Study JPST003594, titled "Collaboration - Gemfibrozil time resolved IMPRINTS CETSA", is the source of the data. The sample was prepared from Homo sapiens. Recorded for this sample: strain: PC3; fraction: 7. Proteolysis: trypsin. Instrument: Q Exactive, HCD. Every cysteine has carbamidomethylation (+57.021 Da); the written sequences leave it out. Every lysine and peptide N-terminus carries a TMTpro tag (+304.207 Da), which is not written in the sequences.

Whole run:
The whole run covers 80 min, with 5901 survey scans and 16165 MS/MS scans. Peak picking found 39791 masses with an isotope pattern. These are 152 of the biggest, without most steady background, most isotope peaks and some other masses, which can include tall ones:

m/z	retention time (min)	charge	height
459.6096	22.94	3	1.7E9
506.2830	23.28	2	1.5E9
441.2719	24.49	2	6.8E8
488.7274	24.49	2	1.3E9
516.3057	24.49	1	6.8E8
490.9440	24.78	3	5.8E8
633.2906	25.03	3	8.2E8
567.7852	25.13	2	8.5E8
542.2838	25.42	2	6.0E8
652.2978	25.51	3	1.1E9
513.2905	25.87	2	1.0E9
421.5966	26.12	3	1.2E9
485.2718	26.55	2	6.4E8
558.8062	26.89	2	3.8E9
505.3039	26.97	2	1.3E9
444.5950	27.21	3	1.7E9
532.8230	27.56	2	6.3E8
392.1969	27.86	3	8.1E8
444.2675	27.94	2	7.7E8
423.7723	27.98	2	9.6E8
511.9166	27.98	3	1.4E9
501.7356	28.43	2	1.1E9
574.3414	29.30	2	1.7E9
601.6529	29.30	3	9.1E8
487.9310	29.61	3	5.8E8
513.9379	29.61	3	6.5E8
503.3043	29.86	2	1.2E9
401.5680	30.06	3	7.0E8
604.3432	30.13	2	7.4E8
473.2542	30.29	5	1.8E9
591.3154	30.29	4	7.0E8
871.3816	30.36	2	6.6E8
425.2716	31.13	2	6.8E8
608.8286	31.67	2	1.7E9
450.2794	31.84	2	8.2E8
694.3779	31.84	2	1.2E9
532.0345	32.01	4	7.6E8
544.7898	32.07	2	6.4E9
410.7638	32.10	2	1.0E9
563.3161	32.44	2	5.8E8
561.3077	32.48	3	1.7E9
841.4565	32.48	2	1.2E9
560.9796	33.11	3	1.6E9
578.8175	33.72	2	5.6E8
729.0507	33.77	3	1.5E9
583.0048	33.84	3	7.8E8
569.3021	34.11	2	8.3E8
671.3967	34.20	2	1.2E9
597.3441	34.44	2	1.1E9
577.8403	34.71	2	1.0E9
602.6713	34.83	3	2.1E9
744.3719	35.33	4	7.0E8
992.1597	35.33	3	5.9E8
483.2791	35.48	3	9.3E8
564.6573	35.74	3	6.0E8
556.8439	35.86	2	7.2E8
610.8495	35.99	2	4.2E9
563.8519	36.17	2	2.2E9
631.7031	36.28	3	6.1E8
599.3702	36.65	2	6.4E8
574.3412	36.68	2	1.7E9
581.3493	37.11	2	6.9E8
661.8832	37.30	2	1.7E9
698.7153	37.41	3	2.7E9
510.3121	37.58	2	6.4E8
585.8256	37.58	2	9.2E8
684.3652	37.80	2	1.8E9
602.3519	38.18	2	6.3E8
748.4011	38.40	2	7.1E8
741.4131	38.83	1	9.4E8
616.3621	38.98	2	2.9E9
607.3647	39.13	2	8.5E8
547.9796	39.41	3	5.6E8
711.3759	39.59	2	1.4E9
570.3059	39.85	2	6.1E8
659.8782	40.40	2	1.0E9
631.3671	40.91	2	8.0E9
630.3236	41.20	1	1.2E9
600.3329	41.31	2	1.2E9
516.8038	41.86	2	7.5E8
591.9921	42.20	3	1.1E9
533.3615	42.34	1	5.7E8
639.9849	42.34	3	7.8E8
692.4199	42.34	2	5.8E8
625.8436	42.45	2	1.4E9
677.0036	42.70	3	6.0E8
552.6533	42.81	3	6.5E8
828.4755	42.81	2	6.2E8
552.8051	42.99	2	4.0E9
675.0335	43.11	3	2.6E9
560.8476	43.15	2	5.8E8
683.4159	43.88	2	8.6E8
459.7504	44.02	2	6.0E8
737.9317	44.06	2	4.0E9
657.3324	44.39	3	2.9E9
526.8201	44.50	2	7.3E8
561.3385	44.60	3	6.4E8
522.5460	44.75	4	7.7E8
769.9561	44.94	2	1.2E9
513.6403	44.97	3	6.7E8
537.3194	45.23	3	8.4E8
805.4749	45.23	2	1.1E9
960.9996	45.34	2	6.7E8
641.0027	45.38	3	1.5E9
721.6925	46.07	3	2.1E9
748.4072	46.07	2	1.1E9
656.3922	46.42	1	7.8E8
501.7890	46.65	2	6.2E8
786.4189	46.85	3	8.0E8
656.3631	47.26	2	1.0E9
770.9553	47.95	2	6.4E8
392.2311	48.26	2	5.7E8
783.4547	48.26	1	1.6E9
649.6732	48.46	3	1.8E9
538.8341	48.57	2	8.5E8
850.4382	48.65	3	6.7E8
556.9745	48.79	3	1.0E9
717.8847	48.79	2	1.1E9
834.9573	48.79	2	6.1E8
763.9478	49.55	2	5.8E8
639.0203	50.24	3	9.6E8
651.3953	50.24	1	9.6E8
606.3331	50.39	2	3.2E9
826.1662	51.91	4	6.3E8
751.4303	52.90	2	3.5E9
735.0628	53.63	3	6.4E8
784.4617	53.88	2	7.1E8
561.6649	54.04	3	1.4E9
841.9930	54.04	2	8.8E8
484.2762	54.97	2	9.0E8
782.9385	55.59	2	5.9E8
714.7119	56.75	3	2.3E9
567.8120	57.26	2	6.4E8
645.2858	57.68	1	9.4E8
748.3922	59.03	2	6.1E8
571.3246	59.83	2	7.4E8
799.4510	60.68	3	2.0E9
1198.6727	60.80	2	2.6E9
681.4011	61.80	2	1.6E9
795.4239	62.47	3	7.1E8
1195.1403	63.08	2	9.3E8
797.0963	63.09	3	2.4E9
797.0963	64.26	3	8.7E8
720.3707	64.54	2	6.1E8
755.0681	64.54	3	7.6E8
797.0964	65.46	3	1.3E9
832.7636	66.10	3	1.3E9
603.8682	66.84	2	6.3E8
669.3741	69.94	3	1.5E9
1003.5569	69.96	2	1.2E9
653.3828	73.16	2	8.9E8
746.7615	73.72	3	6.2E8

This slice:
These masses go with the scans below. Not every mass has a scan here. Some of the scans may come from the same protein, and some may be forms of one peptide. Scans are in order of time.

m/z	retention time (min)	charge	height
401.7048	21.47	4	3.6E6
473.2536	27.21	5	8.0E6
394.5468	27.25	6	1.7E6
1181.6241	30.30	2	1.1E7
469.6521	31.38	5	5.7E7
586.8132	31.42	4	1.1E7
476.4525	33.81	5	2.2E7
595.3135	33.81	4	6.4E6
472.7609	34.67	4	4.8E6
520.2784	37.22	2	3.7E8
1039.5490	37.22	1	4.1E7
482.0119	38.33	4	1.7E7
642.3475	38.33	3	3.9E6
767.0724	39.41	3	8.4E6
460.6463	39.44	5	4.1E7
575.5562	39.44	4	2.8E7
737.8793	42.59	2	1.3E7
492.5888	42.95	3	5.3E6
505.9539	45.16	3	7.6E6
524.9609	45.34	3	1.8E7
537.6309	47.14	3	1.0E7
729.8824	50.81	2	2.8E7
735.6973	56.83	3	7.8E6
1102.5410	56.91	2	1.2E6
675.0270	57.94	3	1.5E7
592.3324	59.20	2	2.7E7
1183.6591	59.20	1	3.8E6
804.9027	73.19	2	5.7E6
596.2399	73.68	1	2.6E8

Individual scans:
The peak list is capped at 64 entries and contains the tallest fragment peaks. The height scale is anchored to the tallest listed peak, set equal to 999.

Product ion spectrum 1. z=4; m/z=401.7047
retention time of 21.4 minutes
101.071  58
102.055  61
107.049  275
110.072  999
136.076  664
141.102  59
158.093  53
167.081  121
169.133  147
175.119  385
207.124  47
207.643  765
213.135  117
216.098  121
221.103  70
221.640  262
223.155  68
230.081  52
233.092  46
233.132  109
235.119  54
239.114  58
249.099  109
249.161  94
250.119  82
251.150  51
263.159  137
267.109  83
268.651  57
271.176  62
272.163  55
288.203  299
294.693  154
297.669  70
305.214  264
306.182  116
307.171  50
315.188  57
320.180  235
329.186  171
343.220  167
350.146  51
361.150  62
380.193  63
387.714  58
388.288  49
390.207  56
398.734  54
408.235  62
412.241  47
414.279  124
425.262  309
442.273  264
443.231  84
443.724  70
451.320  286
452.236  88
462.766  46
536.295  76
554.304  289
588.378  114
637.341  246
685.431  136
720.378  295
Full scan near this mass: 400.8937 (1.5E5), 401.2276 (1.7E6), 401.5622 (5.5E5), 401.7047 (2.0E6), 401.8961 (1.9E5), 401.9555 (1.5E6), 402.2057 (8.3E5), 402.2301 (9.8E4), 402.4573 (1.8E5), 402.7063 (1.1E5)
Candidate peptides:
#1 HT(-h2o)NYTM(ox)EHIR (confidence 0.50)
#2 HTNYT(-h2o)M(ox)EHIR (confidence 0.35)
The peaks do not settle the modification site.
From: Alpha-actinin-1 (ACTN1, P12814) (or a close relative)
Matched peaks, taking the likeliest candidate: immonium H 110.072, immonium Y 136.076, y(1) 175.119, y(3) 425.262, y(2) 288.203, y(4) 554.304, cleaved tag 305.214, b(1) 442.273, b(1) 2+ 221.640, y(5)-CH4SO 637.341, b(3) 2+ 320.180, b(2) 2+ 263.159, a(1) 414.279, y(3) 2+ 213.135, int(EH-H2O) 249.099, b(5) 2+ 452.236, b(5)-H2O 2+ 443.231, int(EH) 267.109, y(4)-H2O 536.295, b(5)-NH3 2+ 443.724, int(HI-CO) 223.155, int(EHI) 380.193, y(3)-NH3 408.235, int(T(-h2o)NY) 361.150, y(2)-NH3 271.176, immonium E 102.055, int(EH-CO) 239.114, y(4)-H2O 2+ 268.651, y(1)-NH3 158.093, int(HI) 251.150

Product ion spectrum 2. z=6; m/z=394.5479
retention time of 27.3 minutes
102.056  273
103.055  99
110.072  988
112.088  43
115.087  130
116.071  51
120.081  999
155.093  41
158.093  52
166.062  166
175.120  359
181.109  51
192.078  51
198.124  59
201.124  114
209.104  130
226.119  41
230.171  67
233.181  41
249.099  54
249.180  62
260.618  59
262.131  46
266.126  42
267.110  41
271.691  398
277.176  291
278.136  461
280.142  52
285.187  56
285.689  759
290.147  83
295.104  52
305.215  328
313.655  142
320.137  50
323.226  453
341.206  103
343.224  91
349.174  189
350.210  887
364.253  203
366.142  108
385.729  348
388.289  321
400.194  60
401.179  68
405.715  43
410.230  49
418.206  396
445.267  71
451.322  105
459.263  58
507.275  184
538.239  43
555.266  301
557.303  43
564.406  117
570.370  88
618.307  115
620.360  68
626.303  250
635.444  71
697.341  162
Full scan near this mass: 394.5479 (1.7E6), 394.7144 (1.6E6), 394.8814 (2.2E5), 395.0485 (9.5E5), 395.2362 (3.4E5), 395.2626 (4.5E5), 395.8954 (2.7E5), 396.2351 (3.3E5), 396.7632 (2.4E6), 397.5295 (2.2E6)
Candidate peptides:
#1 KHEAFESDLAAHQDR (confidence 0.90)
From: Alpha-actinin-1 (ACTN1, P12814) (or a close relative)
Matched peaks: immonium F 120.081, immonium H 110.072, y(4) 2+ 278.136, y(3) 418.206, y(1) 175.120, cleaved tag 305.215, y(4) 555.266, immonium E 102.056, y(5) 626.303, y(6) 2+ 349.174, y(6) 697.341, y(5) 2+ 313.655, y(2) 290.147, y(3)-NH3 401.179, y(3)-H2O 400.194, int(AAH) 280.142, y(1)-NH3 158.093, y(7) 2+ 405.715, immonium R-NH3 112.088, y(4)-NH3 538.239

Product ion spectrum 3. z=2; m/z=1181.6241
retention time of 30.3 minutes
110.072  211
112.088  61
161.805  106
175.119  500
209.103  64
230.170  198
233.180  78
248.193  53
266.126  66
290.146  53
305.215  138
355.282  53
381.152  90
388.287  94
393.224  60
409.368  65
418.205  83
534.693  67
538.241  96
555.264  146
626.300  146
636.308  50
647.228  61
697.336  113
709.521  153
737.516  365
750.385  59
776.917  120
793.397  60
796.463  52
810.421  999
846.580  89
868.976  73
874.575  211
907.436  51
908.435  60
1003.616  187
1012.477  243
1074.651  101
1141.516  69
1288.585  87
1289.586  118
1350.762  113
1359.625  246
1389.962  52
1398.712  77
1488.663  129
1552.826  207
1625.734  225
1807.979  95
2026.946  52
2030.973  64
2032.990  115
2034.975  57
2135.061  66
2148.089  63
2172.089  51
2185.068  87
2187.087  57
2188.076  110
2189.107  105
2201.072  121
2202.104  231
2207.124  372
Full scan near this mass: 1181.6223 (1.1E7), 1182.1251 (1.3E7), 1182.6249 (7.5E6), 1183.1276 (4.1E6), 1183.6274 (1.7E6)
The same neutral mass as scan 2, in a different charge state, but 3 min later. Recurring here: scan 2's y(1), y(2), y(3), y(4), y(5) and y(6).
Candidate peptides:
#1 KHEAFESDLAAHQDR (confidence 0.99)
From: Alpha-actinin-1 (ACTN1, P12814) (or a close relative)
Matched peaks: y(7) 810.421, y(1) 175.119, b(1) 737.516, y(12) 1359.625, y(9) 1012.477, y(14) 1625.734, immonium H 110.072, b(2) 874.575, b(8) 1552.826, b(3) 1003.616, a(1) 709.521, y(5) 626.300, y(4) 555.264, cleaved tag 305.215, y(13) 1488.663, b(8) 2+ 776.917, y(11) iso1 1289.586, y(6) 697.336, b(6) 1350.762, b(4) 1074.651, y(4)-NH3 538.241, b(11) 1807.979, int(HQD) 381.152, a(2) 846.580, y(11) 1288.585, y(3) 418.205, b(10) 2+ 868.976, y(10) 1141.516, int(HQ) 266.126, int(AH) 209.103, immonium R-NH3 112.088, int(LAAH) 393.224, y(7)-NH3 793.397, y(2) 290.146, y(8)-H2O 907.436

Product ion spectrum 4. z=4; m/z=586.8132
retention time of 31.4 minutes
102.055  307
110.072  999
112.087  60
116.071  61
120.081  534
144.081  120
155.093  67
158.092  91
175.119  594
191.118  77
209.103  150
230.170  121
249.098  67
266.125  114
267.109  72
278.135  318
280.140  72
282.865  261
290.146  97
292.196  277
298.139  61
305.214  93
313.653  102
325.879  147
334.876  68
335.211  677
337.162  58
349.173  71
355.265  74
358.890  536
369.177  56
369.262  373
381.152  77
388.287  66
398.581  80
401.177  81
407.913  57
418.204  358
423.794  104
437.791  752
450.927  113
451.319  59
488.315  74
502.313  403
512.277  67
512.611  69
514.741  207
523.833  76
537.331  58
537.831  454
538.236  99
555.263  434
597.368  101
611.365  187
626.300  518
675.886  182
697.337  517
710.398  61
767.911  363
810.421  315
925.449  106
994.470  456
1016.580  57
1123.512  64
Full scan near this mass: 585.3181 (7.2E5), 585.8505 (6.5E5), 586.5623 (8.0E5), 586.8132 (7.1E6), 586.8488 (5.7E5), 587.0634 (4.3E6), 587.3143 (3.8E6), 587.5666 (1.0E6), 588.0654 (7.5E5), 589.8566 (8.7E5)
Relative to scan 3, this peptide measures about 18.01 Da lighter. The peaks in common include scan 3's y(1), y(2), y(3), y(4), y(5), y(6) and y(7). Shifted by that mass, divided by the ion's charge: that scan's b(8) 2+ to 767.911, y(9) to 994.470, y(10) to 1123.512.
Candidate peptides:
#1 KHEAFES(-h2o)DLAAHQDR (confidence 0.85)
From: Alpha-actinin-1 (ACTN1, P12814) (or a close relative)
Matched peaks: immonium H 110.072, b(2) 2+ 437.791, b(3) 3+ 335.211, y(1) 175.119, b(4) 3+ 358.890, immonium F 120.081, y(5) 626.300, y(6) 697.337, y(9) 994.470, b(4) 2+ 537.831, y(4) 555.263, b(3) 2+ 502.313, b(1) 2+ 369.262, b(8) 2+ 767.911, y(3) 418.204, y(4) 2+ 278.135, y(7) 810.421, immonium E 102.055, b(2) 3+ 292.196, b(5) 2+ 611.365, b(6) 2+ 675.886, int(AH) 209.103, int(HQ) 266.125, b(6) 3+ 450.927, y(8) 925.449, y(5) 2+ 313.653, y(4)-NH3 538.236, y(2) 290.146, cleaved tag 305.214, y(1)-NH3 158.092, y(3)-NH3 401.177, int(HQD) 381.152, int(HE) 267.109, int(AAH) 280.140, y(6) 2+ 349.173, b(8) 3+ iso1 512.611, int(HE-H2O) 249.098, b(8) 3+ 512.277, y(10) 1123.512, int(S(-h2o)DL) 298.139, b(7) 2+ 710.398, immonium R-NH3 112.087, int(AHQ) 337.162, b(5) 3+ 407.913, int(S(-h2o)DLA) 369.177

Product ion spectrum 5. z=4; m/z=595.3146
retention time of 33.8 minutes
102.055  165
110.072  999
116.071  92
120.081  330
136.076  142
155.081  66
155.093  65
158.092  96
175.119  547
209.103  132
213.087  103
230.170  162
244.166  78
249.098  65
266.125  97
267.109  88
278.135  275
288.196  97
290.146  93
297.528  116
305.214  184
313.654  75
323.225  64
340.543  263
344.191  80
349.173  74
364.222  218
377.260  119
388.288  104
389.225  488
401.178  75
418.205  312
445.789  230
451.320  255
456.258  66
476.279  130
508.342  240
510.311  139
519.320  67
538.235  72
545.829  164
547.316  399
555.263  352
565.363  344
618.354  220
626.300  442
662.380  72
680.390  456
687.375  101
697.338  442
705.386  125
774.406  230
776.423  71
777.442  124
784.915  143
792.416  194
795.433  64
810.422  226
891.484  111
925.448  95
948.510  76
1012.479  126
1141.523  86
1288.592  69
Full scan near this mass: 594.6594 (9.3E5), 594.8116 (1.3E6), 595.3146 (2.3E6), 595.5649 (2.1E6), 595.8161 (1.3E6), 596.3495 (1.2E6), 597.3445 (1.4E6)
Compared with scan 2, this peptide measures about 15.99 Da heavier. Shared peaks include that scan's y(2), y(3), y(4), y(4) 2+, y(5), y(5) 2+, y(6) and y(6) 2+.
Candidate peptides:
#1 KH(ox)EAFESDLAAHQDR (confidence 0.90)
From: Alpha-actinin-1 (ACTN1, P12814) (or a close relative)
Matched peaks: immonium H 110.072, y(1) 175.119, y(6) 697.338, y(5) 626.300, y(4) 555.263, immonium F 120.081, y(3) 418.205, y(4) 2+ 278.135, b(3) 3+ 340.543, b(2) 2+ 445.789, y(7) 810.422, b(4) 3+ 364.222, y(7)-H2O 792.416, cleaved tag 305.214, immonium E 102.055, b(4) 2+ 545.829, b(8) 2+ 784.915, b(3) 2+ 510.311, int(AH) 209.103, y(9) 1012.479, b(2) 3+ 297.528, int(HQ) 266.125, y(1)-NH3 158.092, y(8) 925.448, y(2) 290.146, y(10) 1141.523, y(5) 2+ 313.654, y(3)-NH3 401.178, y(6) 2+ 349.173, y(4)-NH3 538.235, y(11) 1288.592, b(6) 3+ 456.258

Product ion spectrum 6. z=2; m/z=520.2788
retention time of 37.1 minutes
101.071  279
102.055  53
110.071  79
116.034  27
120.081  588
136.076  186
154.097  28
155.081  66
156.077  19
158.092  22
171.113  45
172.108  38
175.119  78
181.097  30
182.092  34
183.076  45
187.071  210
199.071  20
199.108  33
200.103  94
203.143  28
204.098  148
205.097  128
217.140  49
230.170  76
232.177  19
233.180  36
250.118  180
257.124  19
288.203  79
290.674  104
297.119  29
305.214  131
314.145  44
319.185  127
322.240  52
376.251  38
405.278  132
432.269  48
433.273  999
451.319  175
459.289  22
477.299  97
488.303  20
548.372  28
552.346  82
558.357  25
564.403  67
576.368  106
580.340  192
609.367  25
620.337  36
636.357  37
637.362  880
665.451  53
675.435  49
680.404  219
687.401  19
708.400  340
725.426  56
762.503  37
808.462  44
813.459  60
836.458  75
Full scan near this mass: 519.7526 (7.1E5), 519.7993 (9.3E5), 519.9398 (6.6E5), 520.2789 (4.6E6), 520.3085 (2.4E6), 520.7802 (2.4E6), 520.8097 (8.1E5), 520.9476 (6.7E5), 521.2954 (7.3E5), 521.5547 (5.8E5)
Candidate peptides:
#1 QFGAQAN (confidence 0.95)
From: Alpha-actinin-1 (ACTN1, P12814)
Matched peaks: b(1) 433.273, b(3) 637.362, immonium F 120.081, b(4) 708.400, immonium Q 101.071, a(4) 680.404, y(2)-NH3 187.071, b(2) 580.340, y(2) 204.098, a(1) 405.278, cleaved tag 305.214, int(FG) 205.097, int(AQ) 200.103, a(2) 552.346, b(5) 836.458, a(5) 808.462, y(3)-H2O 314.145, int(AQ-CO) 172.108, b(3)-NH3 620.337, y(1)-NH3 116.034, a(3) 609.367, int(GAQ) 257.124

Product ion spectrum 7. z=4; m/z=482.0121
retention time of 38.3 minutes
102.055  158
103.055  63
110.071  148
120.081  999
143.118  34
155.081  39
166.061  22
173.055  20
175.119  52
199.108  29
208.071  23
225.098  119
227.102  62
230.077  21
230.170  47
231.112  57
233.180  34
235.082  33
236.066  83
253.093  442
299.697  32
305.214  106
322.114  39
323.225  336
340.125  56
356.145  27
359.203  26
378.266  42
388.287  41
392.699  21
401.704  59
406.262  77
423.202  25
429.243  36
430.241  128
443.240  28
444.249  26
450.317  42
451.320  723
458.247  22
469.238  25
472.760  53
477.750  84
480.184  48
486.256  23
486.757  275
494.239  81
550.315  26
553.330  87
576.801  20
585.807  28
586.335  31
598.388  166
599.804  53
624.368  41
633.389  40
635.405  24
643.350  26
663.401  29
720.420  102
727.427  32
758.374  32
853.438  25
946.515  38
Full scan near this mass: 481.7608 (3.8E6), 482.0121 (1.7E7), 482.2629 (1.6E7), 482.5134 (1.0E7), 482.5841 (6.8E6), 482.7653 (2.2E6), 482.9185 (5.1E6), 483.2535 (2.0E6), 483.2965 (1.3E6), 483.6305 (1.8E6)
Candidate peptides:
#1 DHSGTLGPEEFK (confidence 0.98)
From: Alpha-actinin-1 (ACTN1, P12814)
Matched peaks: immonium F 120.081, y(1) 451.320, b(7) 2+ 486.757, y(2) 598.388, immonium E 102.055, immonium H 110.071, int(HS) 225.098, cleaved tag 305.214, prec-NH3 4+ 477.750, int(PE) 227.102, b(5) 2+ 401.704, b(9) 2+ 599.804, int(GP) 155.081, y(2) 2+ 299.697, y(3) 727.427, int(PE-CO) 199.108, int(PEE) 356.145, b(6) 2+ 458.247, b(5)-H2O 2+ 392.699

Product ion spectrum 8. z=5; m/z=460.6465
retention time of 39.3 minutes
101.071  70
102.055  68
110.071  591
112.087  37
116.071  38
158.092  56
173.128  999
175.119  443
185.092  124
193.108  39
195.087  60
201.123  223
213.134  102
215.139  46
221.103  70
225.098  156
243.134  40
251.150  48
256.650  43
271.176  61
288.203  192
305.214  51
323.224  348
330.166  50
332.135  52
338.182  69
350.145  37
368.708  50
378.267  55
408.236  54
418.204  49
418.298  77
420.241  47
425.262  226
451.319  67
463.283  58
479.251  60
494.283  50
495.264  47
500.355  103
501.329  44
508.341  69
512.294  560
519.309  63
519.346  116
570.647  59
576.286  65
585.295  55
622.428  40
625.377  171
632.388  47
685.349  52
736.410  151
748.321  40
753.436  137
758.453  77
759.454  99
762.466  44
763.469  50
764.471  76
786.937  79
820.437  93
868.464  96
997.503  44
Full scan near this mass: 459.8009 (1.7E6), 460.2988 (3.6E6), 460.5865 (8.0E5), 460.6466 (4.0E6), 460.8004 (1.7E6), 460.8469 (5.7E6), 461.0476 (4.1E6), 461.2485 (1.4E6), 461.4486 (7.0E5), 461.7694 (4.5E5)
Candidate peptides:
#1 ISIEM(ox)HGTLEDQLSHLR (confidence 0.99)
From: Alpha-actinin-1 (ACTN1, P12814)
Matched peaks: int(SI-CO) 173.128, immonium H 110.071, y(4) 512.294, y(1) 175.119, y(3) 425.262, int(SI) 201.123, y(2) 288.203, y(5) 625.377, int(SH) 225.098, y(6)-NH3 736.410, y(6) 753.436, y(3) 2+ 213.134, y(7) 868.464, b(1) 418.298, immonium Q 101.071, int(LSH) 338.182, immonium E 102.055, y(2)-NH3 271.176, int(HG) 195.087, y(1)-NH3 158.092, y(3)-NH3 408.236, cleaved tag 305.214, y(6)-NH3 2+ 368.708, y(4)-H2O 494.283, int(SIE) 330.166, int(HL) 251.150, y(4)-NH3 495.264, int(TL) 215.139, y(8) 997.503, y(4) 2+ 256.650, int(IE) 243.134, immonium R-NH3 112.087

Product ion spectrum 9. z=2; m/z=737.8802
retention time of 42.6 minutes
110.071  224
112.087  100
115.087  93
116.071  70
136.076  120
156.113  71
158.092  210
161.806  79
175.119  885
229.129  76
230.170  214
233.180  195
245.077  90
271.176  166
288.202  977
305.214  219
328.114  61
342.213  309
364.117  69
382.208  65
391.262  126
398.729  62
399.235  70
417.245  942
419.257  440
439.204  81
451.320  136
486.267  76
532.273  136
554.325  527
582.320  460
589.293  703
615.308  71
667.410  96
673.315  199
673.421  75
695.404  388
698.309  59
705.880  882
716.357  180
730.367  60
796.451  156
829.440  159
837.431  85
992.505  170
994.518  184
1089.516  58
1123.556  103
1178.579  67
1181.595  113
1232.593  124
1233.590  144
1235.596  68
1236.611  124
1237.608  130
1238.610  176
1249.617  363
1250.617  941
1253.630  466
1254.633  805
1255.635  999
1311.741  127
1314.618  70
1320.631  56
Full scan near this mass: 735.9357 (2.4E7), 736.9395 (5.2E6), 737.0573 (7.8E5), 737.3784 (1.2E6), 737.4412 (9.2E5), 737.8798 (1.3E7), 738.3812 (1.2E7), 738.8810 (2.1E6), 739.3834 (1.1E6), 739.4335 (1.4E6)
Candidate peptides:
#1 NYITM(ox)DELR (confidence 0.99)
From: Alpha-actinin-1 (ACTN1, P12814)
Matched peaks: y(2) 288.202, y(3) 417.245, y(1) 175.119, prec-CH4SO 2+ 705.880, a(2) 554.325, b(2) 582.320, b(1) 419.257, b(3) 695.404, cleaved tag 305.214, y(1)-NH3 158.092, b(6)-CH4SO 994.518, y(6)-CH4SO 716.357, y(8)-CH4SO 992.505, y(2)-NH3 271.176, y(7)-CH4SO 829.440, b(4) 796.451, y(4) 532.273, a(1) 391.262, immonium Y 136.076, b(7)-CH4SO 1123.556, immonium R-NH3 112.087, a(3) 667.410, y(5)-CH4SO 615.308, y(3)-H2O 399.235, int(TM(ox)D) 364.117

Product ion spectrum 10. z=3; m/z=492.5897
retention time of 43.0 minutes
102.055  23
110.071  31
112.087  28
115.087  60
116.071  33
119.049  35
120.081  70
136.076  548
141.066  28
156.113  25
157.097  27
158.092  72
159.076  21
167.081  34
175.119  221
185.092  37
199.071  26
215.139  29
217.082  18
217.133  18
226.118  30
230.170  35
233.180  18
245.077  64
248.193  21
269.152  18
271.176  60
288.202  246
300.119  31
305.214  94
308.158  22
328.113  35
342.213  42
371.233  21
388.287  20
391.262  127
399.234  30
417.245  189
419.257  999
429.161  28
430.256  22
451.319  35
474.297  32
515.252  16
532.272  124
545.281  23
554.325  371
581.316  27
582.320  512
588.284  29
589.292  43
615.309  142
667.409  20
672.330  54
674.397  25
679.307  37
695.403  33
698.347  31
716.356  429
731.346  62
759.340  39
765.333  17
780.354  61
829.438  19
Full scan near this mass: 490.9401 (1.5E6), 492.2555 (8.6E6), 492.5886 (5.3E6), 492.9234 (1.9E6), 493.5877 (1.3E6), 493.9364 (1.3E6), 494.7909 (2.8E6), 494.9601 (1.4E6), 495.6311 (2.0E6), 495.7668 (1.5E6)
Candidate peptides:
#1 NYITM(ox)DELR picked at isotope +1 (confidence 0.99)
From: Alpha-actinin-1 (ACTN1, P12814)
Matched peaks: b(1) 419.257, immonium Y 136.076, b(2) 582.320, y(6)-CH4SO 716.356, a(2) 554.325, y(2) 288.202, y(1) 175.119, y(3) 417.245, y(5)-CH4SO 615.309, a(1) 391.262, y(4) 532.272, cleaved tag 305.214, y(1)-NH3 158.092, int(DE) 245.077, y(6) 780.354, y(2)-NH3 271.176, y(5) 679.307, b(3) 695.403, y(3)-H2O 399.234, int(IT) 215.139, immonium R-NH3 112.087, immonium E 102.055, a(3) 667.409, y(7)-CH4SO 829.438, int(DE-CO) 217.082

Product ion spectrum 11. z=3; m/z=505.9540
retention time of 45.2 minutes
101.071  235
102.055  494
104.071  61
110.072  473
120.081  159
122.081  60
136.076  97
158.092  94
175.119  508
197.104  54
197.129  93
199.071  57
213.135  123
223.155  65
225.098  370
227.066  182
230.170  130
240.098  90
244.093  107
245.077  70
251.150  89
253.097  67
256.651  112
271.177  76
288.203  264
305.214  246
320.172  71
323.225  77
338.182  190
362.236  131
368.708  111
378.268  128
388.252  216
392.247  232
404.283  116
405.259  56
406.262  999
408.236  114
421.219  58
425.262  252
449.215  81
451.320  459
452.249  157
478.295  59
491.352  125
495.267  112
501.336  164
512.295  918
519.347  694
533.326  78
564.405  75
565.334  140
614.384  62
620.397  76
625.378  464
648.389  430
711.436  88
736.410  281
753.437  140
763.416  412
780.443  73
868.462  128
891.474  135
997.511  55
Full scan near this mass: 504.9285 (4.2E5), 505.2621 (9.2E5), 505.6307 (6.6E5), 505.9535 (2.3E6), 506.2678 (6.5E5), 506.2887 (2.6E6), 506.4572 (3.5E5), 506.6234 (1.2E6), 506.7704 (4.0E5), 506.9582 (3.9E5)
Against scan 8, the neutral mass is about 783.36 Da lighter. The peaks in common include scan 8's y(3), y(3) 2+, y(4), y(4) 2+, y(5), y(6), y(7) and y(8).
Candidate peptides:
#1 TLEDQLSHLR (confidence 0.99)
From: Alpha-actinin-1 (ACTN1, P12814)
Matched peaks: b(1) 406.262, y(4) 512.295, b(2) 519.347, y(1) 175.119, immonium E 102.055, immonium H 110.072, y(5) 625.378, b(3) 648.389, b(4) 763.416, int(SH) 225.098, y(6)-NH3 736.410, y(2) 288.203, y(3) 425.262, cleaved tag 305.214, immonium Q 101.071, int(LSH) 338.182, int(ED-H2O) 227.066, b(2)-H2O 501.336, y(6) 753.437, b(5) 891.474, y(7) 868.462, a(1) 378.268, a(2) 491.352, y(3) 2+ 213.135, y(3)-NH3 408.236, y(4) 2+ 256.651, y(4)-NH3 495.267, y(6)-NH3 2+ 368.708, int(DQ) 244.093, y(1)-NH3 158.092, int(HL) 251.150, a(3) 620.397, y(2)-NH3 271.177, int(LSH-H2O) 320.172, int(ED) 245.077, int(HL-CO) 223.155, y(8) 997.511, int(SH-CO) 197.104

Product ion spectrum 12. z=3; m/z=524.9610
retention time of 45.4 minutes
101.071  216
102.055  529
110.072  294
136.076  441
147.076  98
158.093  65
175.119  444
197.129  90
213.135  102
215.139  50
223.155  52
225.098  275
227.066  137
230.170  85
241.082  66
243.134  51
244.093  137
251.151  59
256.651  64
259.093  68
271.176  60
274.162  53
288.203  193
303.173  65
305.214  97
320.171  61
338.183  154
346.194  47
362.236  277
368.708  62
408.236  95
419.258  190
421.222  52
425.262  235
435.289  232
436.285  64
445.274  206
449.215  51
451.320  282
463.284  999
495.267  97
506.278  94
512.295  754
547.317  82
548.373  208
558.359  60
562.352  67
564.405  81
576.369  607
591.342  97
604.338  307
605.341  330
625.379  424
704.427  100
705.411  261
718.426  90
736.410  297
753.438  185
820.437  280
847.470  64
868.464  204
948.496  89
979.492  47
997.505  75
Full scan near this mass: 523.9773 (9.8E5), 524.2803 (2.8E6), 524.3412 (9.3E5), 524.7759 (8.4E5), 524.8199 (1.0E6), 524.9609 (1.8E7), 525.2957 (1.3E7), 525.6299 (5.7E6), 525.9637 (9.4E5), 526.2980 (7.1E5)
Compared with scan 11, this peptide measures about 57.02 Da heavier. Recurring here: scan 11's y(3), y(3) 2+, y(4), y(4) 2+, y(5), y(6), y(7) and y(8). Moved by the same mass: that scan's b(1) to 463.284 (b(2) here), b(2) to 576.369 (b(3) here), b(3) to 705.411 (b(4) here), b(4) to 820.437 (b(5) here), b(5) to 948.496 (b(6) here).
Candidate peptides:
#1 GTLEDQLSHLR (confidence 0.99)
From: Alpha-actinin-1 (ACTN1, P12814)
Matched peaks: b(2) 463.284, y(4) 512.295, b(3) 576.369, immonium E 102.055, y(1) 175.119, y(5) 625.379, y(6)-NH3 736.410, immonium H 110.072, b(5) 820.437, b(1) 362.236, int(SH) 225.098, b(4) 705.411, y(3) 425.262, a(2) 435.289, immonium Q 101.071, a(3) 548.373, b(2)-H2O 445.274, y(7) 868.464, y(2) 288.203, y(6) 753.438, int(LSH) 338.183, int(DQ) 244.093, y(3) 2+ 213.135, y(4)-NH3 495.267, cleaved tag 305.214, y(3)-NH3 408.236, int(TL-H2O) 197.129, b(6) 948.496, y(8) 997.505, y(1)-NH3 158.093, y(4) 2+ 256.651, y(6)-NH3 2+ 368.708, int(LSH-H2O) 320.171, y(2)-NH3 271.176, b(3)-H2O 558.359, int(HL) 251.151, int(HL-CO) 223.155, int(LE) 243.134, int(TL) 215.139, y(8)-H2O 979.492

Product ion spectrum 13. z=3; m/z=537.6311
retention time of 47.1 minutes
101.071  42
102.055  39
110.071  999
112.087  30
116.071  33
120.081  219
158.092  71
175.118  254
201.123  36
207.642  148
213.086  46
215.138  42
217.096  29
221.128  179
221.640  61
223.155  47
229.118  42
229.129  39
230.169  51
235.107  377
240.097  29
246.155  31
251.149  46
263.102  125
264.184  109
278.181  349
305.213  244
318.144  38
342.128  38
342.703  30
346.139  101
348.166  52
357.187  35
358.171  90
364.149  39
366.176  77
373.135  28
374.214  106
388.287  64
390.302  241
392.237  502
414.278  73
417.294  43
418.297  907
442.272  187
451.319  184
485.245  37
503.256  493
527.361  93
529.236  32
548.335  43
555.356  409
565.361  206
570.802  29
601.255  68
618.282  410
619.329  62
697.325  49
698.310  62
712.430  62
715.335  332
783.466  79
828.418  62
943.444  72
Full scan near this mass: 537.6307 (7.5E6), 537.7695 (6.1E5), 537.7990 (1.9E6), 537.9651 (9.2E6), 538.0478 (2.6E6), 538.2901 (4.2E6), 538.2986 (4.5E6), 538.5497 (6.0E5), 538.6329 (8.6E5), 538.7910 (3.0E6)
Candidate peptides:
#1 IHIDLPN(deam)EQAR (confidence 0.99)
From: 26S proteasome regulatory subunit 10B (PSMC6, P62333)
Matched peaks: immonium H 110.071, b(1) 418.297, b(4) 2+ 392.237, y(4) 503.256, y(5) 618.282, b(2) 555.356, b(2) 2+ 278.181, y(6) 715.335, y(1) 175.118, cleaved tag 305.213, a(1) 390.302, y(3) 374.214, a(2) 527.361, y(6) 2+ 358.171, b(4) 783.466, int(HID) 366.176, y(8) 943.444, y(1)-NH3 158.092, y(5)-NH3 601.255, y(6)-NH3 698.310, y(7) 828.418, y(6)-H2O 697.325, int(HI-CO) 223.155, int(PN(deam)) 213.086, int(HI) 251.149, int(ID) 229.118, immonium Q 101.071, y(2)-NH3 229.129, immonium E 102.055, int(PN(deam)E) 342.128, y(4)-H2O 485.245, int(ID-CO) 201.123, y(3)-NH3 357.187, y(2) 246.155, immonium R-NH3 112.087, int(N(deam)EQ) 373.135

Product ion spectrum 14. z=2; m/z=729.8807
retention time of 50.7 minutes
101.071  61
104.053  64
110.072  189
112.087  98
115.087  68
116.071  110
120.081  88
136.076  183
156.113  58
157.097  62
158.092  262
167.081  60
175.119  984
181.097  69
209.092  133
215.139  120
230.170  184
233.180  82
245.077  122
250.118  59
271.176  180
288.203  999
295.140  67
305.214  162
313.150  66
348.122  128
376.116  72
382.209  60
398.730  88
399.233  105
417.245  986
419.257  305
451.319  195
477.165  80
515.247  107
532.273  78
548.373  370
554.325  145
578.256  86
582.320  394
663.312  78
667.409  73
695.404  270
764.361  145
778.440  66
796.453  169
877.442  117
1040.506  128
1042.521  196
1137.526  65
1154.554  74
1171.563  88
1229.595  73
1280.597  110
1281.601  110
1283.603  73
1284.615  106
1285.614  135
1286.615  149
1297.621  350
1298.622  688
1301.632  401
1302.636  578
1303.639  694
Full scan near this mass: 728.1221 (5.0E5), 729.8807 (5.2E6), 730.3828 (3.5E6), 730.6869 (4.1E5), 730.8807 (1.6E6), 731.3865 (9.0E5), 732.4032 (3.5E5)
Relative to scan 9, the neutral mass is about 16.00 Da lighter. The peaks in common include scan 9's b(1), b(2), b(3), b(4), y(1), y(2), y(3) and y(4).
Candidate peptides:
#1 NYITMDELR (confidence 0.99)
From: Alpha-actinin-1 (ACTN1, P12814)
Matched peaks: y(2) 288.203, y(3) 417.245, y(1) 175.119, b(2) 582.320, b(1) 419.257, b(3) 695.404, y(1)-NH3 158.092, b(6) 1042.521, immonium Y 136.076, y(2)-NH3 271.176, b(4) 796.453, cleaved tag 305.214, y(6) 764.361, a(2) 554.325, int(TMD) 348.122, y(8) 1040.506, int(DE) 245.077, int(IT) 215.139, y(7) 877.442, y(4)-NH3 515.247, y(3)-H2O 399.233, immonium R-NH3 112.087, b(7) 1171.563, int(TMDE) 477.165, y(4) 532.273, y(5) 663.312, a(3) 667.409, int(MDE) 376.116, b(4)-H2O 778.440, immonium M 104.053

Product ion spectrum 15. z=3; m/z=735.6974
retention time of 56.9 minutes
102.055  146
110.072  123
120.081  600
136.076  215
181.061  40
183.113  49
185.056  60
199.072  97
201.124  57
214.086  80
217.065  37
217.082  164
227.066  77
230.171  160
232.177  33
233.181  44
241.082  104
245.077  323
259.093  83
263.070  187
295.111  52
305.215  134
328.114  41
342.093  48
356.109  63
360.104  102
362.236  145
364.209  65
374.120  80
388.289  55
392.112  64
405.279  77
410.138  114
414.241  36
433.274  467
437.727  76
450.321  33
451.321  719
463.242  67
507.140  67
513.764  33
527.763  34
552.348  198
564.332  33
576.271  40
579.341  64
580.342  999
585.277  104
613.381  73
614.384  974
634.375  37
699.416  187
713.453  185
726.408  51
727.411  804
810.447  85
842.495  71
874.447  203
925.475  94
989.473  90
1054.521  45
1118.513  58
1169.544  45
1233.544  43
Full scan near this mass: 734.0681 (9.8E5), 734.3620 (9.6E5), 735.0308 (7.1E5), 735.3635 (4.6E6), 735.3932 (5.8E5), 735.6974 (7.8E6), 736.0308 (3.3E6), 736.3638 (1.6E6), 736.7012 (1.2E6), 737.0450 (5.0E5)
Candidate peptides:
#1 GAFFM(ox)DEDEEVYK picked at isotope +1 (confidence 0.99)
From: Microfibrillar-associated protein 1 (MFAP1, P55081)
Matched peaks: b(3) 580.342, y(2) 614.384, b(4) 727.411, y(1) 451.321, immonium F 120.081, b(2) 433.274, int(DE) 245.077, immonium Y 136.076, b(5) 874.447, a(3) 552.348, int(M(ox)D) 263.070, a(4) 699.416, y(3) 713.453, int(DE-CO) 217.082, immonium E 102.055, b(1) 362.236, cleaved tag 305.215, int(FM(ox)D) 410.138, int(EE-H2O) 241.082, int(DED) 360.104, b(6)-CH4SO 925.475, b(6) 989.473, b(5)-CH4SO 810.447, int(EE) 259.093, int(EDE) 374.120, a(2) 405.279, int(DE-H2O) 227.066, y(4) 842.495, int(M(ox)DED) 507.140, int(M(ox)DE) 392.112, int(EDE-H2O) 356.109, b(7) 1118.513, int(FM(ox)) 295.111, int(DED-H2O) 342.093, b(7)-CH4SO 1054.521, b(8)-CH4SO 1169.544, b(8) 1233.544

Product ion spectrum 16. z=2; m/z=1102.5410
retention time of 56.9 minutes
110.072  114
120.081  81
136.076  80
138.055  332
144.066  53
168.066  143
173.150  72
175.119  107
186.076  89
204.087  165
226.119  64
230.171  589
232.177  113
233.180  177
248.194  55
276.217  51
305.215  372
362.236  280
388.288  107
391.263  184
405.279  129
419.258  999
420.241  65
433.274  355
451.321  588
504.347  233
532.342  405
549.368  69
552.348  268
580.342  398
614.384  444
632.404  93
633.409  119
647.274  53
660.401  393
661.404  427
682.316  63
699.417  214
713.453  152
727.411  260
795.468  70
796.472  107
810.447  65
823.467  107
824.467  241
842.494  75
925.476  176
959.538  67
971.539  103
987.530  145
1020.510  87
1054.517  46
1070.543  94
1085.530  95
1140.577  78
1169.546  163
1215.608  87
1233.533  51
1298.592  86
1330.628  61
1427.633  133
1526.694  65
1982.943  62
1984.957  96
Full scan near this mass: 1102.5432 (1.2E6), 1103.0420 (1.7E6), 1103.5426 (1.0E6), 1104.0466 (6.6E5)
Candidate peptides:
#1 GAFFM(ox)DEDEEVYK (confidence 0.99)
From: Microfibrillar-associated protein 1 (MFAP1, P55081)
Matched peaks: y(1) 451.321, y(2) 614.384, b(3) 580.342, cleaved tag 305.215, b(2) 433.274, b(1) 362.236, a(3) 552.348, b(4) 727.411, a(4) 699.417, b(6)-CH4SO 925.476, b(8)-CH4SO 1169.546, y(3) 713.453, b(10)-CH4SO 1427.633, a(2) 405.279, y(5) 971.539, prec-CH4SO 2+ 1070.543, y(7) 1215.608, b(9)-CH4SO 1298.592, immonium F 120.081, immonium Y 136.076, y(4) 842.494, b(11)-CH4SO 1526.694, b(5)-CH4SO 810.447, y(8) 1330.628, b(8) 1233.533, b(7)-CH4SO 1054.517

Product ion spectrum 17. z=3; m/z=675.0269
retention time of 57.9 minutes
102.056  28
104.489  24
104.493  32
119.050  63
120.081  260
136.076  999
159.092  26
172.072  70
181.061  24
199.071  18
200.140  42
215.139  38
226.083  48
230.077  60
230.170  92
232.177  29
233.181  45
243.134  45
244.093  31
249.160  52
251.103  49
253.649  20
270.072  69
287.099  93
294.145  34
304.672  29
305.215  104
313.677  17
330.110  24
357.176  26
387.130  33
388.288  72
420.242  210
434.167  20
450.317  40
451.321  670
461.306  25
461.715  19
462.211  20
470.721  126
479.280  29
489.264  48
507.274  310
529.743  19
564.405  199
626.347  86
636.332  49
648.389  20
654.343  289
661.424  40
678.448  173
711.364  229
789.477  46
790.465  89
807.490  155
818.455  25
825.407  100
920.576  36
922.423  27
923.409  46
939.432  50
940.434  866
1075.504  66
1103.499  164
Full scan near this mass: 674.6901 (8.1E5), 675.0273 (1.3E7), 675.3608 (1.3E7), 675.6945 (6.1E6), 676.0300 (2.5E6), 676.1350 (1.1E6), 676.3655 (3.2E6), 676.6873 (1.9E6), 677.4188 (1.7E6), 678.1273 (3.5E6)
Candidate peptides:
#1 DSFGNDYIENLK (confidence 0.99)
From: Ribokinase (RBKS, Q9H477)
Matched peaks: immonium Y 136.076, b(6) 940.434, y(1) 451.321, b(2) 507.274, b(3) 654.343, immonium F 120.081, b(4) 711.364, b(1) 420.242, y(2) 564.405, y(3) 678.448, b(7) 1103.499, y(4) 807.490, cleaved tag 305.215, b(5) 825.407, int(GND) 287.099, y(4)-NH3 790.465, a(3) 626.347, int(GN) 172.072, a(7) 1075.504, int(ND) 230.077, b(3)-H2O 636.332, b(2)-H2O 489.264, int(EN-H2O) 226.083, y(4)-H2O 789.477, b(6)-NH3 923.409, int(IE) 243.134, y(3)-NH3 661.424, int(IE-CO) 215.139, y(5) 920.576, int(EN) 244.093, a(2) 479.280, immonium E 102.056, b(6)-H2O 922.423, int(IEN) 357.176, int(FGND) 434.167

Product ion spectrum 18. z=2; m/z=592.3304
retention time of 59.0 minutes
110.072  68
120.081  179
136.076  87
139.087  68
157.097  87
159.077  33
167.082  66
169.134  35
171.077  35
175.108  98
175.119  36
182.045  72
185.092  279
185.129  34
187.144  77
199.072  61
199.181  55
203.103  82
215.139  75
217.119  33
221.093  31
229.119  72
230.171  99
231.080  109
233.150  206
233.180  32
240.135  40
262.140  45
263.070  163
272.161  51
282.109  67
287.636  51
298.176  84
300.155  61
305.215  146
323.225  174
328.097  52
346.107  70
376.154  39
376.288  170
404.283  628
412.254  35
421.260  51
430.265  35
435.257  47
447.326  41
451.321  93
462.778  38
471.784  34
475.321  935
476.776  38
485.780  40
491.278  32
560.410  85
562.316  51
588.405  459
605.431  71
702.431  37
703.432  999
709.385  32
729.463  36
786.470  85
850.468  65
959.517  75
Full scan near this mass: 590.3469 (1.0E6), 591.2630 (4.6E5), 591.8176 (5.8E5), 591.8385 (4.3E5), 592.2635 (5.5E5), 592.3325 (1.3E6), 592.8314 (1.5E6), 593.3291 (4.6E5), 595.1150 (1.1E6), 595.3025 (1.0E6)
Candidate peptides:
#1 VALDM(ox)TTL (confidence 0.99)
From: 26S proteasome regulatory subunit 10B (PSMC6, P62333)
Matched peaks: b(4) 703.432, b(2) 475.321, b(1) 404.283, b(3) 588.405, int(TT-H2O) 185.092, y(2) 233.150, a(1) 376.288, int(DM(ox)) 263.070, cleaved tag 305.215, int(TT-CO) 175.108, a(3) 560.410, b(5)-CH4SO 786.470, int(TT) 203.103, y(2)-H2O 215.139, int(LD) 229.119, b(5) 850.468, int(ALD) 300.155, a(2) 447.326, int(LDM(ox)) 376.154, int(AL) 185.129

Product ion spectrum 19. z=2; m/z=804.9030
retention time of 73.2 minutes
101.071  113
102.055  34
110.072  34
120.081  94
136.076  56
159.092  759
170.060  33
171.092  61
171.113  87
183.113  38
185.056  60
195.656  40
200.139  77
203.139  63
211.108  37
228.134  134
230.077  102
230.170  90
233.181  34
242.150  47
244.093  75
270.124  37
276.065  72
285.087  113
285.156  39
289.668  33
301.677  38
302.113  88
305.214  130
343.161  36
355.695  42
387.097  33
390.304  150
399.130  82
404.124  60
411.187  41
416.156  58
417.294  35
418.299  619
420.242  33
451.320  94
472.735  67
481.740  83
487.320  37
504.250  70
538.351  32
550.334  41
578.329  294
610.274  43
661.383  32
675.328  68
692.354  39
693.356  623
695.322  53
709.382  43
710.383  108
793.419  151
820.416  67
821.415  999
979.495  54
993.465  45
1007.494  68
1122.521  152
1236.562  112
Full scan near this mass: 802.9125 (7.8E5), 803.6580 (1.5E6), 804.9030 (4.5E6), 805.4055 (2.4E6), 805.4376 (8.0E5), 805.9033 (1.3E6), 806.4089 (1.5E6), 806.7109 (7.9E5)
Candidate peptides:
#1 ICDQWDNLGAL (confidence 0.99)
From: Alpha-actinin-1 (ACTN1, P12814)
Matched peaks: b(4) 821.415, immonium W 159.092, b(3) 693.356, b(1) 418.299, b(2) 578.329, b(6) 1122.521, a(4) 793.419, a(1) 390.304, int(NL) 228.134, cleaved tag 305.214, immonium Q 101.071, b(7) 1236.562, int(DN) 230.077, int(WD) 302.113, int(LG) 171.113, int(NL-CO) 200.139, int(DQ) 244.093, int(CD) 276.065, b(5) 1007.494, y(2) 203.139, int(CDQ) 404.124, int(WDN) 416.156, a(5) 979.495, y(3)-H2O 242.150, a(2) 550.334, int(NLG) 285.156, int(DNL) 343.161

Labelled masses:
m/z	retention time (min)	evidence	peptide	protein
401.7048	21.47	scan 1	HT(-h2o)NYTM(ox)EHIR (site uncertain)	ACTN1 (or a close relative)
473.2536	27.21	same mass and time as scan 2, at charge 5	KHEAFESDLAAHQDR	ACTN1 (or a close relative)
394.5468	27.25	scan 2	KHEAFESDLAAHQDR	ACTN1 (or a close relative)
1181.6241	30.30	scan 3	KHEAFESDLAAHQDR	ACTN1 (or a close relative)
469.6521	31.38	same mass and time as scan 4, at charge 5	KHEAFES(-h2o)DLAAHQDR	ACTN1 (or a close relative)
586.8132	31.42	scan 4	KHEAFES(-h2o)DLAAHQDR	ACTN1 (or a close relative)
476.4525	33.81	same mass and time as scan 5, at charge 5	KH(ox)EAFESDLAAHQDR	ACTN1 (or a close relative)
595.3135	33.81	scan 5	KH(ox)EAFESDLAAHQDR	ACTN1 (or a close relative)
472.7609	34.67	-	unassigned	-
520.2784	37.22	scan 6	QFGAQAN	ACTN1
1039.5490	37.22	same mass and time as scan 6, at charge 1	QFGAQAN	ACTN1
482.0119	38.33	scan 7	DHSGTLGPEEFK	ACTN1
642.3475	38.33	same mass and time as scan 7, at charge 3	DHSGTLGPEEFK	ACTN1
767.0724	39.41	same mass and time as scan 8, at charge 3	ISIEM(ox)HGTLEDQLSHLR	ACTN1
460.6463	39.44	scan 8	ISIEM(ox)HGTLEDQLSHLR	ACTN1
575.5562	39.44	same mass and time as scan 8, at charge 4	ISIEM(ox)HGTLEDQLSHLR	ACTN1
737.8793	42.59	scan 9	NYITM(ox)DELR	ACTN1
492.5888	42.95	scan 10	NYITM(ox)DELR picked at isotope +1	ACTN1
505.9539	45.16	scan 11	TLEDQLSHLR	ACTN1
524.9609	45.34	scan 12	GTLEDQLSHLR	ACTN1
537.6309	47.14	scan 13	IHIDLPN(deam)EQAR	PSMC6
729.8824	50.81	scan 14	NYITMDELR	ACTN1
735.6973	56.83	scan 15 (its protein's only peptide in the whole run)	GAFFM(ox)DEDEEVYK picked at isotope +1	MFAP1 (rests on one peptide)
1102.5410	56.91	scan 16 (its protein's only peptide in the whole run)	GAFFM(ox)DEDEEVYK	MFAP1 (rests on one peptide)
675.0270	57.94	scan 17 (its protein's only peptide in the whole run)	DSFGNDYIENLK	RBKS (rests on one peptide)
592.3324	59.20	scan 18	VALDM(ox)TTL	PSMC6
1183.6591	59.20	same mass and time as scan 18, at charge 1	VALDM(ox)TTL	PSMC6
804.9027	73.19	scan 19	ICDQWDNLGAL	ACTN1
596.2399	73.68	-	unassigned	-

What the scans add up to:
- Scans 1, 2, 3, 4, 5, 6, 7, 8, 9, 10, 11, 12, 14 and 19: 9 peptides of Alpha-actinin-1 (ACTN1, P12814). These scans cover residues 436-450, 479-489, 634-640, 656-672, 705-714, 761-772 and 841-849 of its 892 residues. 2 of the peptides could also come from a close relative.
- Scans 13 and 18: 2 peptides of 26S proteasome regulatory subunit 10B (PSMC6, P62333). These scans cover residues 98-105 and 299-309 of its 389 residues.